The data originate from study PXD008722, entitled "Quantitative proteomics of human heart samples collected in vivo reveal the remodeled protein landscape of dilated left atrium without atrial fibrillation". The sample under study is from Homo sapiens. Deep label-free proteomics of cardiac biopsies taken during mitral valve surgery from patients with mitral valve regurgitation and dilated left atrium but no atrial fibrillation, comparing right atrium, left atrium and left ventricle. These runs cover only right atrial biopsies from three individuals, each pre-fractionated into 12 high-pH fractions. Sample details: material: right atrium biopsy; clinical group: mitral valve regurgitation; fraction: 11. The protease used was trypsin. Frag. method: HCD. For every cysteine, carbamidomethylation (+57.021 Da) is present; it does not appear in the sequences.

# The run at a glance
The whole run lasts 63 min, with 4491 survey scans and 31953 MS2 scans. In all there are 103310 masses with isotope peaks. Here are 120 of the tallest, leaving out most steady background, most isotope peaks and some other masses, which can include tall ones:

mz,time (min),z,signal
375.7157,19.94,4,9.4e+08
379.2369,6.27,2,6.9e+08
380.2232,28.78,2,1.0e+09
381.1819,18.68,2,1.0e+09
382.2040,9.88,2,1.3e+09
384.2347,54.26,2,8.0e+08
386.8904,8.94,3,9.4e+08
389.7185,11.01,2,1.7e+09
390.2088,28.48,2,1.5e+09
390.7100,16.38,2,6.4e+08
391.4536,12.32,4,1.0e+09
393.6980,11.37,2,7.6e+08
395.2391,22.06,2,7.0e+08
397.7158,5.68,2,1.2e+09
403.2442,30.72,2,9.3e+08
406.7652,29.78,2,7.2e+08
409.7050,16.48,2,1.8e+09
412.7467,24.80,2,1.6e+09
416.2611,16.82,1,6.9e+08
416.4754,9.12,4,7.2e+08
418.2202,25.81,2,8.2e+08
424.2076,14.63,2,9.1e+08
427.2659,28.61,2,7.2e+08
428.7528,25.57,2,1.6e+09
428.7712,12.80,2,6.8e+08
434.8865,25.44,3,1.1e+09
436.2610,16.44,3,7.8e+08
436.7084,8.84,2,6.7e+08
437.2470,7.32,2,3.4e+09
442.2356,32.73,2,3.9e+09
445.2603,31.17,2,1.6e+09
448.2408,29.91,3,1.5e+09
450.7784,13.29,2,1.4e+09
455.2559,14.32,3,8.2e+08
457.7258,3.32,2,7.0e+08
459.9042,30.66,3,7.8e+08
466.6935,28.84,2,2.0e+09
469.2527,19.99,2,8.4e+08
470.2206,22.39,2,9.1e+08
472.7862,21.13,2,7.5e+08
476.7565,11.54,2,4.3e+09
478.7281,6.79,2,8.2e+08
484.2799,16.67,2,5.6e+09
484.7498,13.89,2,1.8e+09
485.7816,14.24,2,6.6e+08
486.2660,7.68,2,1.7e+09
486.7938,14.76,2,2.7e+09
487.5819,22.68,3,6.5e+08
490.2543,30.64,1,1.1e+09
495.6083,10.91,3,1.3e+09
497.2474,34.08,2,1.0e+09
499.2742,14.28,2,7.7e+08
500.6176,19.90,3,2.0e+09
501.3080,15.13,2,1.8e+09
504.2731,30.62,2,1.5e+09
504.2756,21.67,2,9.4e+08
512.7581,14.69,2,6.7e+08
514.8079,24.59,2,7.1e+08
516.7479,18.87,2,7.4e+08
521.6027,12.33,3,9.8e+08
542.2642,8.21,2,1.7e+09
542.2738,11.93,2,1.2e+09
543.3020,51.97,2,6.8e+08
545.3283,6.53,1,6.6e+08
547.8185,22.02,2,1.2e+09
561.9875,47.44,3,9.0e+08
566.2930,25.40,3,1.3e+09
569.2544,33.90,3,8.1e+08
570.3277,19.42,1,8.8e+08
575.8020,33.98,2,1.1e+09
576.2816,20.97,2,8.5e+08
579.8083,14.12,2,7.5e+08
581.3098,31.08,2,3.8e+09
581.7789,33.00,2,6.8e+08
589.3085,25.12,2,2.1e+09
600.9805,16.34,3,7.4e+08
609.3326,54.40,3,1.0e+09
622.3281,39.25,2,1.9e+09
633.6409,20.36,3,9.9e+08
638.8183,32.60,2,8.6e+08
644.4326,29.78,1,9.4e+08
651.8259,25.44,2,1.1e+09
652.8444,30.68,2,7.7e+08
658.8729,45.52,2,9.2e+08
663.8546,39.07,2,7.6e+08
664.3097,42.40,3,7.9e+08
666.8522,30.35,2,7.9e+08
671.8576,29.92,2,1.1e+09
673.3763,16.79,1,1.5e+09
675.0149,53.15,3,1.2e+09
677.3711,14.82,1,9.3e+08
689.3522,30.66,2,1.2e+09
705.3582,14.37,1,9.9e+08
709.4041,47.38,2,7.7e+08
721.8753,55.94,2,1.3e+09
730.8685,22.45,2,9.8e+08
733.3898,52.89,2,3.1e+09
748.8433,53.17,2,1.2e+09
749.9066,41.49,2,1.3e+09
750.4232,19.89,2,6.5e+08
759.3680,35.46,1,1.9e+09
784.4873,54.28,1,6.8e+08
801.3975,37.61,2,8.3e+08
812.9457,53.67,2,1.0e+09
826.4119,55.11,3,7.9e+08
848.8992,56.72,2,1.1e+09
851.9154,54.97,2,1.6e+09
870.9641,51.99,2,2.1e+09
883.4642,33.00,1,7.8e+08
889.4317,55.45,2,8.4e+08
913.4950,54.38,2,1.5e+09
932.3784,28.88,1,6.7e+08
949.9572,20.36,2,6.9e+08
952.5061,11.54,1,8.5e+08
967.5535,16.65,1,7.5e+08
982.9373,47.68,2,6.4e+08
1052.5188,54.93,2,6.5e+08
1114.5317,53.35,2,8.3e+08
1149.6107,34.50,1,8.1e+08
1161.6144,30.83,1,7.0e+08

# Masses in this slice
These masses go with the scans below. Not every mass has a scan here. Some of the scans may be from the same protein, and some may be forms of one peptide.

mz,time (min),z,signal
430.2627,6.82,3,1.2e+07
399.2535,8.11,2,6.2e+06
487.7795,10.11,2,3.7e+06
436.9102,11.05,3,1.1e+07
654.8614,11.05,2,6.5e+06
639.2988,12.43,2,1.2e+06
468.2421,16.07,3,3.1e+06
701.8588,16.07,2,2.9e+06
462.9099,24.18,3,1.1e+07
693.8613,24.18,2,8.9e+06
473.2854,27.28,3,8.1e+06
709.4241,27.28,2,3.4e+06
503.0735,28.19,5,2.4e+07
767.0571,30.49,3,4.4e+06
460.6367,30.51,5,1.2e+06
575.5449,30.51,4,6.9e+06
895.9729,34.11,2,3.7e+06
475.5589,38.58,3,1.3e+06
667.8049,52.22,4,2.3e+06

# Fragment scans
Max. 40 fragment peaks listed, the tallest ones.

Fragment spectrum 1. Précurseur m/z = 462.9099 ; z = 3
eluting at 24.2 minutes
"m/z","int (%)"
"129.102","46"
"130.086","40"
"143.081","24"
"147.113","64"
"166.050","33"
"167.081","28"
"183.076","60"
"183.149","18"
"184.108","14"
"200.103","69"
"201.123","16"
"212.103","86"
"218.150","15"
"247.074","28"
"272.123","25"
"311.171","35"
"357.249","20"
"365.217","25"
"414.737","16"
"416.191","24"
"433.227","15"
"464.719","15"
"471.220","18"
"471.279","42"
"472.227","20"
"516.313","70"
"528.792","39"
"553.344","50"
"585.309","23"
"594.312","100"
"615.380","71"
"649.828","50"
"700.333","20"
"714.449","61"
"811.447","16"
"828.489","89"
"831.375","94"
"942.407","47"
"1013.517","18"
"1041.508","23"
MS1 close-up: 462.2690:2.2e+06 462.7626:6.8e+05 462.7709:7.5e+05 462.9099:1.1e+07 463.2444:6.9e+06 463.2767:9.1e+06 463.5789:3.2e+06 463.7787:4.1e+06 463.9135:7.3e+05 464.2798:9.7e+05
Sequence: AQMDLSGRGNPIK (firm)
Protein: Coagulation factor XIII A chain (F13A1, P00488)
Peak labels: y1 (147.113), y3 (357.249), y8++ (414.737), y9++ (471.279), y10++ (528.792), y11++ (594.312), b2 (200.103), y1-H2O (129.102), y1-NH3 (130.086), y8-NH3 (811.447), y11-H2O++ (585.309), y12-NH3++ (649.828), b2-NH3 (183.076)

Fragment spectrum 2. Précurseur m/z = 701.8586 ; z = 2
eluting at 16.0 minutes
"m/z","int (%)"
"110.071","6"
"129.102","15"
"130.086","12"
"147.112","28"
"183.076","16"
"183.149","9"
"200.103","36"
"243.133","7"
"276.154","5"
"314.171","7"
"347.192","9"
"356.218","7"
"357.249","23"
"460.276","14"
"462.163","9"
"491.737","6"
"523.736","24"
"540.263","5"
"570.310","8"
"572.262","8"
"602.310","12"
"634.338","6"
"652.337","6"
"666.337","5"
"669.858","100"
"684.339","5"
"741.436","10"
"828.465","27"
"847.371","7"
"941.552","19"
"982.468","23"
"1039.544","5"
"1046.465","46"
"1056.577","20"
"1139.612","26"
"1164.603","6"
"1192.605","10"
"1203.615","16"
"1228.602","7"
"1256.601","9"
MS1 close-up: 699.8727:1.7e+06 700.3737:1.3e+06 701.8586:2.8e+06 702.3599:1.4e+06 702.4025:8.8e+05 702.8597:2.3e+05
Against scan 1, this peptide measures about 15.99 Da heavier. Shared peaks include scan 1's b2, y1 and y3. Moved by the same mass, divided by the ion's charge: that scan's y11++ to 602.310.
Sequence: AQM[Oxidation]DLSGRGNPIK (firm)
Protein: Coagulation factor XIII A chain (F13A1, P00488)
Peak labels: y1 (147.112), y3 (357.249), y7 (741.436), y8 (828.465), y9 (941.552), y10 (1056.577), y11 (1203.615), y11++ (602.310), y12++ (666.337), b2 (200.103), b4 (462.163), b10 (1046.465), b10++ (523.736), b11++ (572.262), b12 (1256.601), y1-H2O (129.102), y1-NH3 (130.086), y10-NH3 (1039.544), y11-CH4SO (1139.612), y11-CH4SO++ (570.310), y12-CH4SO++ (634.338), b2-NH3 (183.076), b10-CH4SO (982.468), b12-CH4SO (1192.605), a12 (1228.602), prec-CH4SO++ (669.858)

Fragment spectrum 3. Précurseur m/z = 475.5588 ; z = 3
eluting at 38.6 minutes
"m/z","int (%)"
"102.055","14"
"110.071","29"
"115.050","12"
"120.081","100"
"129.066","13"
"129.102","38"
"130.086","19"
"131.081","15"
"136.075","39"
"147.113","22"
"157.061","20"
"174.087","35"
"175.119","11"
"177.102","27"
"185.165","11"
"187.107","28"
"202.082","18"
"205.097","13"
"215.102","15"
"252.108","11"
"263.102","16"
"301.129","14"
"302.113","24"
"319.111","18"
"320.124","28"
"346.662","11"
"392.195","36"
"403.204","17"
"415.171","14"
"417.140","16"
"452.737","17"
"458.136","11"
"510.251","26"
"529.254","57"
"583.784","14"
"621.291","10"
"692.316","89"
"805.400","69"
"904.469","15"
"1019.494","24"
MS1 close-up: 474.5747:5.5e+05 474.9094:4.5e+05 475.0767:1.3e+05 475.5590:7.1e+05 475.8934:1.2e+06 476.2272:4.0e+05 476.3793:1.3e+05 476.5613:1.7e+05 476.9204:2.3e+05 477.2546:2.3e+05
Sequence: NSGFDVLYHNMK (firm)
Protein: F-BAR domain only protein 2 (FCHO2, Q0JRZ9)
Peak labels: y1 (147.113), y3 (392.195), y4 (529.254), y5 (692.316), y5++ (346.662), y6 (805.400), y6++ (403.204), y7 (904.469), y7++ (452.737), y8 (1019.494), y8++ (510.251), y9++ (583.784), b2 (202.082), y1-H2O (129.102), y1-NH3 (130.086), a2 (174.087), internal GF-CO (177.102), internal DV-CO (187.107), internal GF (205.097), internal DV (215.102), internal HN (252.108), internal FD (263.102), internal YH (301.129), internal GFD (320.124), internal YHN (415.171), imm(H) (110.071), imm(F) (120.081), imm(Y) (136.075)

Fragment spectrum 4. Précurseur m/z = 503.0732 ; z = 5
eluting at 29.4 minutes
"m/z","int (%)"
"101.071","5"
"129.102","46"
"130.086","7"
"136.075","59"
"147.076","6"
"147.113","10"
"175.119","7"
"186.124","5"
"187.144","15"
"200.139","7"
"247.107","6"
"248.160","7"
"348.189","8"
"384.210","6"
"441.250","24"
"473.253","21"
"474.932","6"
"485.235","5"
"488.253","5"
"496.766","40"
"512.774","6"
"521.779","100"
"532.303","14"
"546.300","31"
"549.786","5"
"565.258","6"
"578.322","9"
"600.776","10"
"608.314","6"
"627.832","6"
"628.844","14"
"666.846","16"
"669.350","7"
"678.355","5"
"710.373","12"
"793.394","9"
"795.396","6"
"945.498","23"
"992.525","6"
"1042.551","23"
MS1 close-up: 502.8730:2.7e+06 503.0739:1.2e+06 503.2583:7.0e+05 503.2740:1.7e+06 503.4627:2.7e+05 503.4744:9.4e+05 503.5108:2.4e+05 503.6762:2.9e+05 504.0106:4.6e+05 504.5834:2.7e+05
Sequence: no peptide assigned

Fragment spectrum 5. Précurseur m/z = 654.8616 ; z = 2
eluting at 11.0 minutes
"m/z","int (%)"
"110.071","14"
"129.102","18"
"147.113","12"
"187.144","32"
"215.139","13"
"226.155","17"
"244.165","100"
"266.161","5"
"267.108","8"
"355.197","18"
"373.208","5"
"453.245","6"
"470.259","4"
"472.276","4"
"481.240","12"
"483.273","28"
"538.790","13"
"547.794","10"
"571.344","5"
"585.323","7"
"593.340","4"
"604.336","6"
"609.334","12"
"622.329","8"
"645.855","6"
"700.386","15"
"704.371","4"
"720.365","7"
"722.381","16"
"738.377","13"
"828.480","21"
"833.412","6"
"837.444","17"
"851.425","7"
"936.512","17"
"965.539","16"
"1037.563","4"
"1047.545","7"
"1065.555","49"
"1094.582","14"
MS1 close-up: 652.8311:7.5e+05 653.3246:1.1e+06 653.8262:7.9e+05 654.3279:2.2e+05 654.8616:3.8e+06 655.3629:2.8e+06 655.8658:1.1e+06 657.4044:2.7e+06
Sequence: TLEHKEVVEPK (firm)
Protein: Microtubule-associated protein 1A (MAP1A, P78559)
Peak labels: y1 (147.113), y2 (244.165), y3 (373.208), y4 (472.276), y5 (571.344), y6 (700.386), y7 (828.480), y8 (965.539), y8++ (483.273), y9 (1094.582), y9++ (547.794), y10++ (604.336), b2 (215.139), b4 (481.240), b5 (609.334), b6 (738.377), b7 (837.444), b8 (936.512), b9 (1065.555), y1-H2O (129.102), y2-H2O (226.155), y3-H2O (355.197), y9-H2O++ (538.790), b6-H2O (720.365), b9-H2O (1047.545), a2 (187.144), a4 (453.245), a9 (1037.563), prec-H2O++ (645.855), internal HK (266.161), internal EH (267.108), imm(H) (110.071)

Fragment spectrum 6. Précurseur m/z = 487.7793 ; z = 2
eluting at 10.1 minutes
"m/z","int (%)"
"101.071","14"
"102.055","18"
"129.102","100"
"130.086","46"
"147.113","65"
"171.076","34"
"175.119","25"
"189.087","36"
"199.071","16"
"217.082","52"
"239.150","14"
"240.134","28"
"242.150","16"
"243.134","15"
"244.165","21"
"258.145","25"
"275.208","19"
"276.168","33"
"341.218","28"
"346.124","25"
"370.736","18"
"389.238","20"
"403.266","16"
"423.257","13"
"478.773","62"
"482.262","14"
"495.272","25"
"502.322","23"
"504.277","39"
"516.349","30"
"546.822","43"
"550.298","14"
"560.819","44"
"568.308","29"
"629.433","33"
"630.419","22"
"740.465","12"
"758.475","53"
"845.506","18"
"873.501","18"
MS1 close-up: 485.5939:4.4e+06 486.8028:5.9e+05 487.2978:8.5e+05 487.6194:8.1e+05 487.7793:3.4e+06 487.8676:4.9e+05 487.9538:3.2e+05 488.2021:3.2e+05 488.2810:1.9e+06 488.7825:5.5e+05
Sequence: TDELIQKK (firm)
Protein: ATP-binding cassette sub-family C member 4 (ABCC4, O15439)
Peak labels: y1 (147.113), y2 (275.208), y3 (403.266), y4 (516.349), y5 (629.433), y6 (758.475), y7 (873.501), b2 (217.082), b3 (346.124), y1-H2O (129.102), y1-NH3 (130.086), y6-H2O (740.465), y6-H2O++ (370.736), b2-H2O (199.071), a2 (189.087), prec-H2O++ (478.773), internal IQ (242.150), internal EL (243.134), imm(Q) (101.071), imm(E) (102.055)

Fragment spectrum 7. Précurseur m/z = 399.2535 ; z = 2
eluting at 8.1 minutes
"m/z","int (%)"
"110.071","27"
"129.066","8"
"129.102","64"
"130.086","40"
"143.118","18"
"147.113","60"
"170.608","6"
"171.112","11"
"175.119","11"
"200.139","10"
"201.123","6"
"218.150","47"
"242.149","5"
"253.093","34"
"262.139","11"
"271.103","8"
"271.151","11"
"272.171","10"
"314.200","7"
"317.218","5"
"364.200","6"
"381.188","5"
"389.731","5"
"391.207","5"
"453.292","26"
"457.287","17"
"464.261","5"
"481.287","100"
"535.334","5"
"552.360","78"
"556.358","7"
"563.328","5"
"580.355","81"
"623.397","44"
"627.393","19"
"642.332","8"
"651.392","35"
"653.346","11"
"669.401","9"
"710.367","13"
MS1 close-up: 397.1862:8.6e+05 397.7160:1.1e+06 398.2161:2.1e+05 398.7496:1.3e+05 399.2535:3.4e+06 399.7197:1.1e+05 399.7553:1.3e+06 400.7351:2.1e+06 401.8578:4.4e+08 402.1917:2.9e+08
Sequence: RGGPLVAK (firm)
Protein: N6-Methyl-AMP deaminase (MAPDA, Q6DHV7)
Peak labels: y1 (147.113), y2 (218.150), y3 (317.218), b3 (271.151), b5 (481.287), b6 (580.355), b7 (651.392), y1-H2O (129.102), y1-NH3 (130.086), y2-H2O (200.139), y2-NH3 (201.123), b5-NH3 (464.261), b6-NH3 (563.328), a5 (453.292), a6 (552.360), a7 (623.397), internal VA-CO (143.118), internal VA (171.112)

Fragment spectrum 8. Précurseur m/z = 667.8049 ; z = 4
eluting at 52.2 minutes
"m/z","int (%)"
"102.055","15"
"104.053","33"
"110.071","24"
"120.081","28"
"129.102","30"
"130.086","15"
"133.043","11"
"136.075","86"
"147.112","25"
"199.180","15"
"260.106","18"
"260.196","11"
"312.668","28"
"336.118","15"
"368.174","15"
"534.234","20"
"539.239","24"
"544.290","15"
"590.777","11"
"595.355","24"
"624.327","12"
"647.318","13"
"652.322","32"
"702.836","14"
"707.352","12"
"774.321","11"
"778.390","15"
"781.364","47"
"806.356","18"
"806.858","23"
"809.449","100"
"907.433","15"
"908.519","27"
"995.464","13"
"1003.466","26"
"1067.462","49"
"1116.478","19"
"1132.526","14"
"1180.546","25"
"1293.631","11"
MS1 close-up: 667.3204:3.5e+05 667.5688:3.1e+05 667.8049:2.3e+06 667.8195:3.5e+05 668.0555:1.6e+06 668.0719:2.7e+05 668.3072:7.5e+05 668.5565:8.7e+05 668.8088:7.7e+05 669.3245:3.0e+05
Sequence: MVHNGIEYGDMQLICEAYHLM[Oxidation]K (firm)
Protein: 6-phosphogluconate dehydrogenase, decarboxylating (PGD, P52209)
Peak labels: y1 (147.112), y4 (544.290), y5 (707.352), y6 (778.390), y7 (907.433), y8 (1067.462), y8++ (534.234), y9 (1180.546), y9++ (590.777), y10 (1293.631), y10++ (647.318), b3 (368.174), b5 (539.239), b6 (652.322), b7 (781.364), b10 (1116.478), y1-H2O (129.102), y1-NH3 (130.086), y8-CH4SO (1003.466), y11-NH3++ (702.836), a6 (624.327), internal MQ (260.106), internal YGD (336.118), imm(E) (102.055), imm(M) (104.053), imm(H) (110.071), imm(C(cam)) (133.043), imm(Y) (136.075)

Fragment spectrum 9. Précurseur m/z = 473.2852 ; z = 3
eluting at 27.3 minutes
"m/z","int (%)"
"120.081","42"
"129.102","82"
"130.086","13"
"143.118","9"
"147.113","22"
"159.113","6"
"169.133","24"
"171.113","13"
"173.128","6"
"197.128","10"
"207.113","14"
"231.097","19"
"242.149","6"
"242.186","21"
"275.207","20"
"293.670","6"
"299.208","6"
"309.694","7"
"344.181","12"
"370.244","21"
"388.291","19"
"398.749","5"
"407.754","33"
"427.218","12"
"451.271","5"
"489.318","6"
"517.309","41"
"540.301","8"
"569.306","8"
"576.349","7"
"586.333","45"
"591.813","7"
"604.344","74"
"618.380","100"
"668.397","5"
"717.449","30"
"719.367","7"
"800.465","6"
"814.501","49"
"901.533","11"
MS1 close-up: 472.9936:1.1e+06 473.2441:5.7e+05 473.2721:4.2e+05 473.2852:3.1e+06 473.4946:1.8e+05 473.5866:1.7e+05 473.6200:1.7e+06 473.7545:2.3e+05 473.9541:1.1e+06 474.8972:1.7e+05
Sequence: KAVAFSPVTELKK (firm)
Protein: ATP-dependent 6-phosphofructokinase, liver type (PFKL, P17858)
Peak labels: y1 (147.113), y2 (275.207), y3 (388.291), y5 (618.380), y5++ (309.694), y6 (717.449), y7 (814.501), y7++ (407.754), y8 (901.533), y8++ (451.271), b3 (299.208), b4 (370.244), b5 (517.309), b6 (604.344), b8 (800.465), y1-H2O (129.102), y1-NH3 (130.086), y7-H2O++ (398.749), b6-H2O (586.333), b6-H2O++ (293.670), a5 (489.318), a6 (576.349), internal AV-CO (143.118), internal PV-CO (169.133), internal AV (171.113), internal PV (197.128), internal TE (231.097), internal AVA (242.149), internal LK (242.186), internal TEL (344.181), internal PVTE (427.218), internal PVTEL (540.301), internal PVTELK (668.397), imm(F) (120.081)

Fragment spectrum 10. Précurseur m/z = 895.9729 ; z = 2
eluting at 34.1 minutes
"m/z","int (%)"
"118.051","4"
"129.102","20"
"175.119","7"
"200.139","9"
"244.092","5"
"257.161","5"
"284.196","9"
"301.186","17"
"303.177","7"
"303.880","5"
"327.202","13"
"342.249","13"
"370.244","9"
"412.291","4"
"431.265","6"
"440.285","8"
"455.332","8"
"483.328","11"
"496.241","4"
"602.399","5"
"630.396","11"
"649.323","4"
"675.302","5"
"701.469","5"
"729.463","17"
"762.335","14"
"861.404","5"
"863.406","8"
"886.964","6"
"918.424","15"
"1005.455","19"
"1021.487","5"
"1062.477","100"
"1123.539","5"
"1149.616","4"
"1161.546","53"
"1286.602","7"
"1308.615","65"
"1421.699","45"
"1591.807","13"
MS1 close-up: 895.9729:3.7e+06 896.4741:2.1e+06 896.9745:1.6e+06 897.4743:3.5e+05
Sequence: AKGILFVGSGVSGGEEGAR (firm)
Protein: 6-phosphogluconate dehydrogenase, decarboxylating (PGD, P52209)
Peak labels: y1 (175.119), y3 (303.177), y7 (675.302), y8 (762.335), y9 (861.404), y10 (918.424), y11 (1005.455), y12 (1062.477), y13 (1161.546), y14 (1308.615), y15 (1421.699), y17 (1591.807), b2 (200.139), b3 (257.161), b4 (370.244), b5 (483.328), b6 (630.396), b7 (729.463), a4 (342.249), a5 (455.332), a6 (602.399), a7 (701.469), prec-H2O++ (886.964), internal GGE (244.092), internal GIL (284.196), internal KGIL (412.291), internal GILF (431.265)

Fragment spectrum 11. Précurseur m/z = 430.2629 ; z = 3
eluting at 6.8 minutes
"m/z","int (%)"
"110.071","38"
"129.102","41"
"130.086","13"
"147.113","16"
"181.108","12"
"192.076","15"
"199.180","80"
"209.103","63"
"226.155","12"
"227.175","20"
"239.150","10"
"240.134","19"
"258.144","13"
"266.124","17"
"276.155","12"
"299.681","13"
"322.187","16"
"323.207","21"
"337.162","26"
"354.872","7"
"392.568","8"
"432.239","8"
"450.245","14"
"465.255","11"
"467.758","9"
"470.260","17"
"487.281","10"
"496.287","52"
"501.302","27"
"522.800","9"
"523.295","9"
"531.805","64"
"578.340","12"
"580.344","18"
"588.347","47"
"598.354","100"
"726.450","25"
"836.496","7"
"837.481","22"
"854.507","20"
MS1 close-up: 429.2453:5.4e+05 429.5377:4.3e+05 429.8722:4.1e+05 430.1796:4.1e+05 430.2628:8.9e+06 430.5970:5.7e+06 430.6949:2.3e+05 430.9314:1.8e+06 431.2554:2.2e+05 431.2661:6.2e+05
Sequence: LLAHQKPPKEK (firm)
Protein: ATP-dependent 6-phosphofructokinase, liver type (PFKL, P17858)
Peak labels: y1 (147.113), y2 (276.155), y4 (501.302), y5 (598.354), y5++ (299.681), y6 (726.450), y7 (854.507), y8++ (496.287), y9++ (531.805), y9+++ (354.872), y10++ (588.347), y10+++ (392.568), b2 (227.175), y1-H2O (129.102), y1-NH3 (130.086), y2-H2O (258.144), y5-H2O (580.344), y7-H2O (836.496), y7-NH3 (837.481), y8-H2O++ (487.281), y9-H2O++ (522.800), y9-NH3++ (523.295), a2 (199.180), internal AH-CO (181.108), internal AH (209.103), internal KP (226.155), internal HQ (266.124), internal LAH (322.187), internal KPP (323.207), internal AHQ (337.162), internal LAHQ (450.245), internal AHQK (465.255), imm(H) (110.071)

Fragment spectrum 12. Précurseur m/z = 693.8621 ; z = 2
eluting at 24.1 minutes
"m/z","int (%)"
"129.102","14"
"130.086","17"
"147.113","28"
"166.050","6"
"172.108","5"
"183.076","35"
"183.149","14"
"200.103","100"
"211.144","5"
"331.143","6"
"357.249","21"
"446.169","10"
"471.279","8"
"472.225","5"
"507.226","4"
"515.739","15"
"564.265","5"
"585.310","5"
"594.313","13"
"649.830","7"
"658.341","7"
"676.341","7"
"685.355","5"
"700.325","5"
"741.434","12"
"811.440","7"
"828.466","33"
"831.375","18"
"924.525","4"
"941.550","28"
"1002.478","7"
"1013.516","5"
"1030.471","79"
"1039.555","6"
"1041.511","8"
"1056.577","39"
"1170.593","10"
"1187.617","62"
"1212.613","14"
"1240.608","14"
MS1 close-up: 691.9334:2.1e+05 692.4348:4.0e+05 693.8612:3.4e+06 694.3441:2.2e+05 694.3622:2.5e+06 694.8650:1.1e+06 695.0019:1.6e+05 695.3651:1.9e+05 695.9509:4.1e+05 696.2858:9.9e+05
Same neutral mass as scan 1, in a different charge state and at about the same time. Recurring here: that scan's b2, y1, y3, y9++ and y11++.
Sequence: AQMDLSGRGNPIK (firm)
Protein: Coagulation factor XIII A chain (F13A1, P00488)
Peak labels: y1 (147.113), y3 (357.249), y7 (741.434), y8 (828.466), y9 (941.550), y9++ (471.279), y10 (1056.577), y11 (1187.617), y11++ (594.313), y12++ (658.341), b2 (200.103), b3 (331.143), b4 (446.169), b10 (1030.471), b10++ (515.739), b11++ (564.265), b12 (1240.608), y1-H2O (129.102), y1-NH3 (130.086), y8-NH3 (811.440), y9-NH3 (924.525), y10-NH3 (1039.555), y11-NH3 (1170.593), y11-H2O++ (585.310), y12-NH3++ (649.830), b2-NH3 (183.076), b10-NH3++ (507.226), a2 (172.108), a10 (1002.478), a12 (1212.613), internal PI-CO (183.149), internal PI (211.144)

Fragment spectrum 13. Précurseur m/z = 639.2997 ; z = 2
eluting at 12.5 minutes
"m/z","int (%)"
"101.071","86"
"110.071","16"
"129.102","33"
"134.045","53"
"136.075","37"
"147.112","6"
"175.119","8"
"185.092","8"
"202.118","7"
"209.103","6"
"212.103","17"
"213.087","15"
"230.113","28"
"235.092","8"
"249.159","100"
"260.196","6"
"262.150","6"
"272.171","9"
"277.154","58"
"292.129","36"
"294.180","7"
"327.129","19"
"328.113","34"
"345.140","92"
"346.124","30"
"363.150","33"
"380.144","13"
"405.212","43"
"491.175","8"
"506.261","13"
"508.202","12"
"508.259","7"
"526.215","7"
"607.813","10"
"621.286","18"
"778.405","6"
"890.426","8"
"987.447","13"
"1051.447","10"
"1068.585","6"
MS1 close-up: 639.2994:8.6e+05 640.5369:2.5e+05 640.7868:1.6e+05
Sequence: no confident match

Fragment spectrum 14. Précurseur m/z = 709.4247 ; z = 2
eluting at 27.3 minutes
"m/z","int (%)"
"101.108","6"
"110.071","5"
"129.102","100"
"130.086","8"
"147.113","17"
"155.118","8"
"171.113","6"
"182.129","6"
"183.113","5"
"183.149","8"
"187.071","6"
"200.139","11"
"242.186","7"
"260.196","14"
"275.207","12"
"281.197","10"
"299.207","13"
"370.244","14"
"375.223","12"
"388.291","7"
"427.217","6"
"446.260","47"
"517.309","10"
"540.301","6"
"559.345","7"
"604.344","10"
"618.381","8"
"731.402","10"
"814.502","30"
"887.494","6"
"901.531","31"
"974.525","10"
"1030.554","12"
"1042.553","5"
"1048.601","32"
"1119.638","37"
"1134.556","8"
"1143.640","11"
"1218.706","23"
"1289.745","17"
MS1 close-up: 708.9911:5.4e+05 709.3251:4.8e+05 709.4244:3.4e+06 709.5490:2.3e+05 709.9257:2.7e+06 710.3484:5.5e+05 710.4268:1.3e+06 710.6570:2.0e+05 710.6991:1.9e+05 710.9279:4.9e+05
The same neutral mass as scan 9, at another charge and at about the same time. Recurring here: scan 9's b4, b5, b6, y1, y2, y3, y5 and y7.
Sequence: KAVAFSPVTELKK (firm)
Protein: ATP-dependent 6-phosphofructokinase, liver type (PFKL, P17858)
Peak labels: y1 (147.113), y2 (275.207), y3 (388.291), y5 (618.381), y7 (814.502), y9 (1048.601), y10 (1119.638), y11 (1218.706), y12 (1289.745), b2 (200.139), b3 (299.207), b4 (370.244), b5 (517.309), b6 (604.344), b10 (1030.554), b11 (1143.640), y1-H2O (129.102), y1-NH3 (130.086), b2-H2O (182.129), b2-NH3 (183.113), b3-H2O (281.197), a1 (101.108), internal AV (171.113), internal LK (242.186), internal PVTE (427.217), internal PVTEL (540.301)

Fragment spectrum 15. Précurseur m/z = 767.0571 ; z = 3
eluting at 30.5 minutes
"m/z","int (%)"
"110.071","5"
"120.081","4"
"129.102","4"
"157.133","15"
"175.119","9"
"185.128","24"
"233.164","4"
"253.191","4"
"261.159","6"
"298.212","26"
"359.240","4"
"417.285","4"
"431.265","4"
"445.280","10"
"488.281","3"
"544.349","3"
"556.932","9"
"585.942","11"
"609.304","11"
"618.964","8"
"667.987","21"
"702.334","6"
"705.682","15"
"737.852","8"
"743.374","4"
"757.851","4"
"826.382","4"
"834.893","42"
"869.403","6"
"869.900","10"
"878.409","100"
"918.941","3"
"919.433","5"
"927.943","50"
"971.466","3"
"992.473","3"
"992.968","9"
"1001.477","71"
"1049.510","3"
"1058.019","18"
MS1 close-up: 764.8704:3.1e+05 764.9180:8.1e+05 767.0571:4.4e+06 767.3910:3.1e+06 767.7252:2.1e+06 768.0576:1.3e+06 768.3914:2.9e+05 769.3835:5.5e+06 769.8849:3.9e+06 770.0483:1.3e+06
Sequence: ALIFVSHGAGEHSGRYEELAR (firm)
Protein: Monoglyceride lipase (MGLL, Q99685)
Peak labels: y1 (175.119), y3 (359.240), y4 (488.281), y10++ (609.304), y12++ (702.334), y13++ (737.852), y15++ (834.893), y16++ (878.409), y17++ (927.943), y18++ (1001.477), y18+++ (667.987), y19++ (1058.019), y19+++ (705.682), y20+++ (743.374), b2 (185.128), b3 (298.212), b4 (445.280), b5 (544.349), y14-NH3++ (757.851), y15-NH3++ (826.382), y16-H2O++ (869.403), y16-NH3++ (869.900), y17-H2O++ (918.941), y17-NH3++ (919.433), y18-H2O++ (992.473), y18-NH3++ (992.968), y19-NH3++ (1049.510), a2 (157.133), a4 (417.285), internal IF-CO (233.164), internal IF (261.159), imm(H) (110.071), imm(F) (120.081)

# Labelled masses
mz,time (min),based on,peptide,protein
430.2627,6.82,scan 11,LLAHQKPPKEK,PFKL
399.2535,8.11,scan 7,RGGPLVAK,MAPDA
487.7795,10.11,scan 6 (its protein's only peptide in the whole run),TDELIQKK,ABCC4 (rests on one peptide)
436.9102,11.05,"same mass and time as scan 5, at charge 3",TLEHKEVVEPK,MAP1A
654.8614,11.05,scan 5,TLEHKEVVEPK,MAP1A
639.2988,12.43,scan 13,unknown,-
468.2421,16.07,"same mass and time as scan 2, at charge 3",AQM[Oxidation]DLSGRGNPIK,F13A1
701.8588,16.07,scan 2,AQM[Oxidation]DLSGRGNPIK,F13A1
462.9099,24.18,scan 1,AQMDLSGRGNPIK,F13A1
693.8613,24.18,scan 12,AQMDLSGRGNPIK,F13A1
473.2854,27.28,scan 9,KAVAFSPVTELKK,PFKL
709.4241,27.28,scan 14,KAVAFSPVTELKK,PFKL
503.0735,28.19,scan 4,unknown,-
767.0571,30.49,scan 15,ALIFVSHGAGEHSGRYEELAR,MGLL
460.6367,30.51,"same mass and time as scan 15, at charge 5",ALIFVSHGAGEHSGRYEELAR,MGLL
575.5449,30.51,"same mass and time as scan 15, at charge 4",ALIFVSHGAGEHSGRYEELAR,MGLL
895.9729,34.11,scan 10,AKGILFVGSGVSGGEEGAR,PGD
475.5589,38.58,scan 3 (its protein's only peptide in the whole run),NSGFDVLYHNMK,FCHO2 (rests on one peptide)
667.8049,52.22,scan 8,MVHNGIEYGDMQLICEAYHLM[Oxidation]K,PGD

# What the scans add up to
- Scans 8 and 10: 2 peptides of 6-phosphogluconate dehydrogenase, decarboxylating (PGD, P52209). These scans cover residues 118-136 and 185-206 of its 483 residues.
- Scans 9, 11 and 14: 2 peptides of ATP-dependent 6-phosphofructokinase, liver type (PFKL, P17858). These scans cover residues 387-397 and 715-727 of its 780 residues.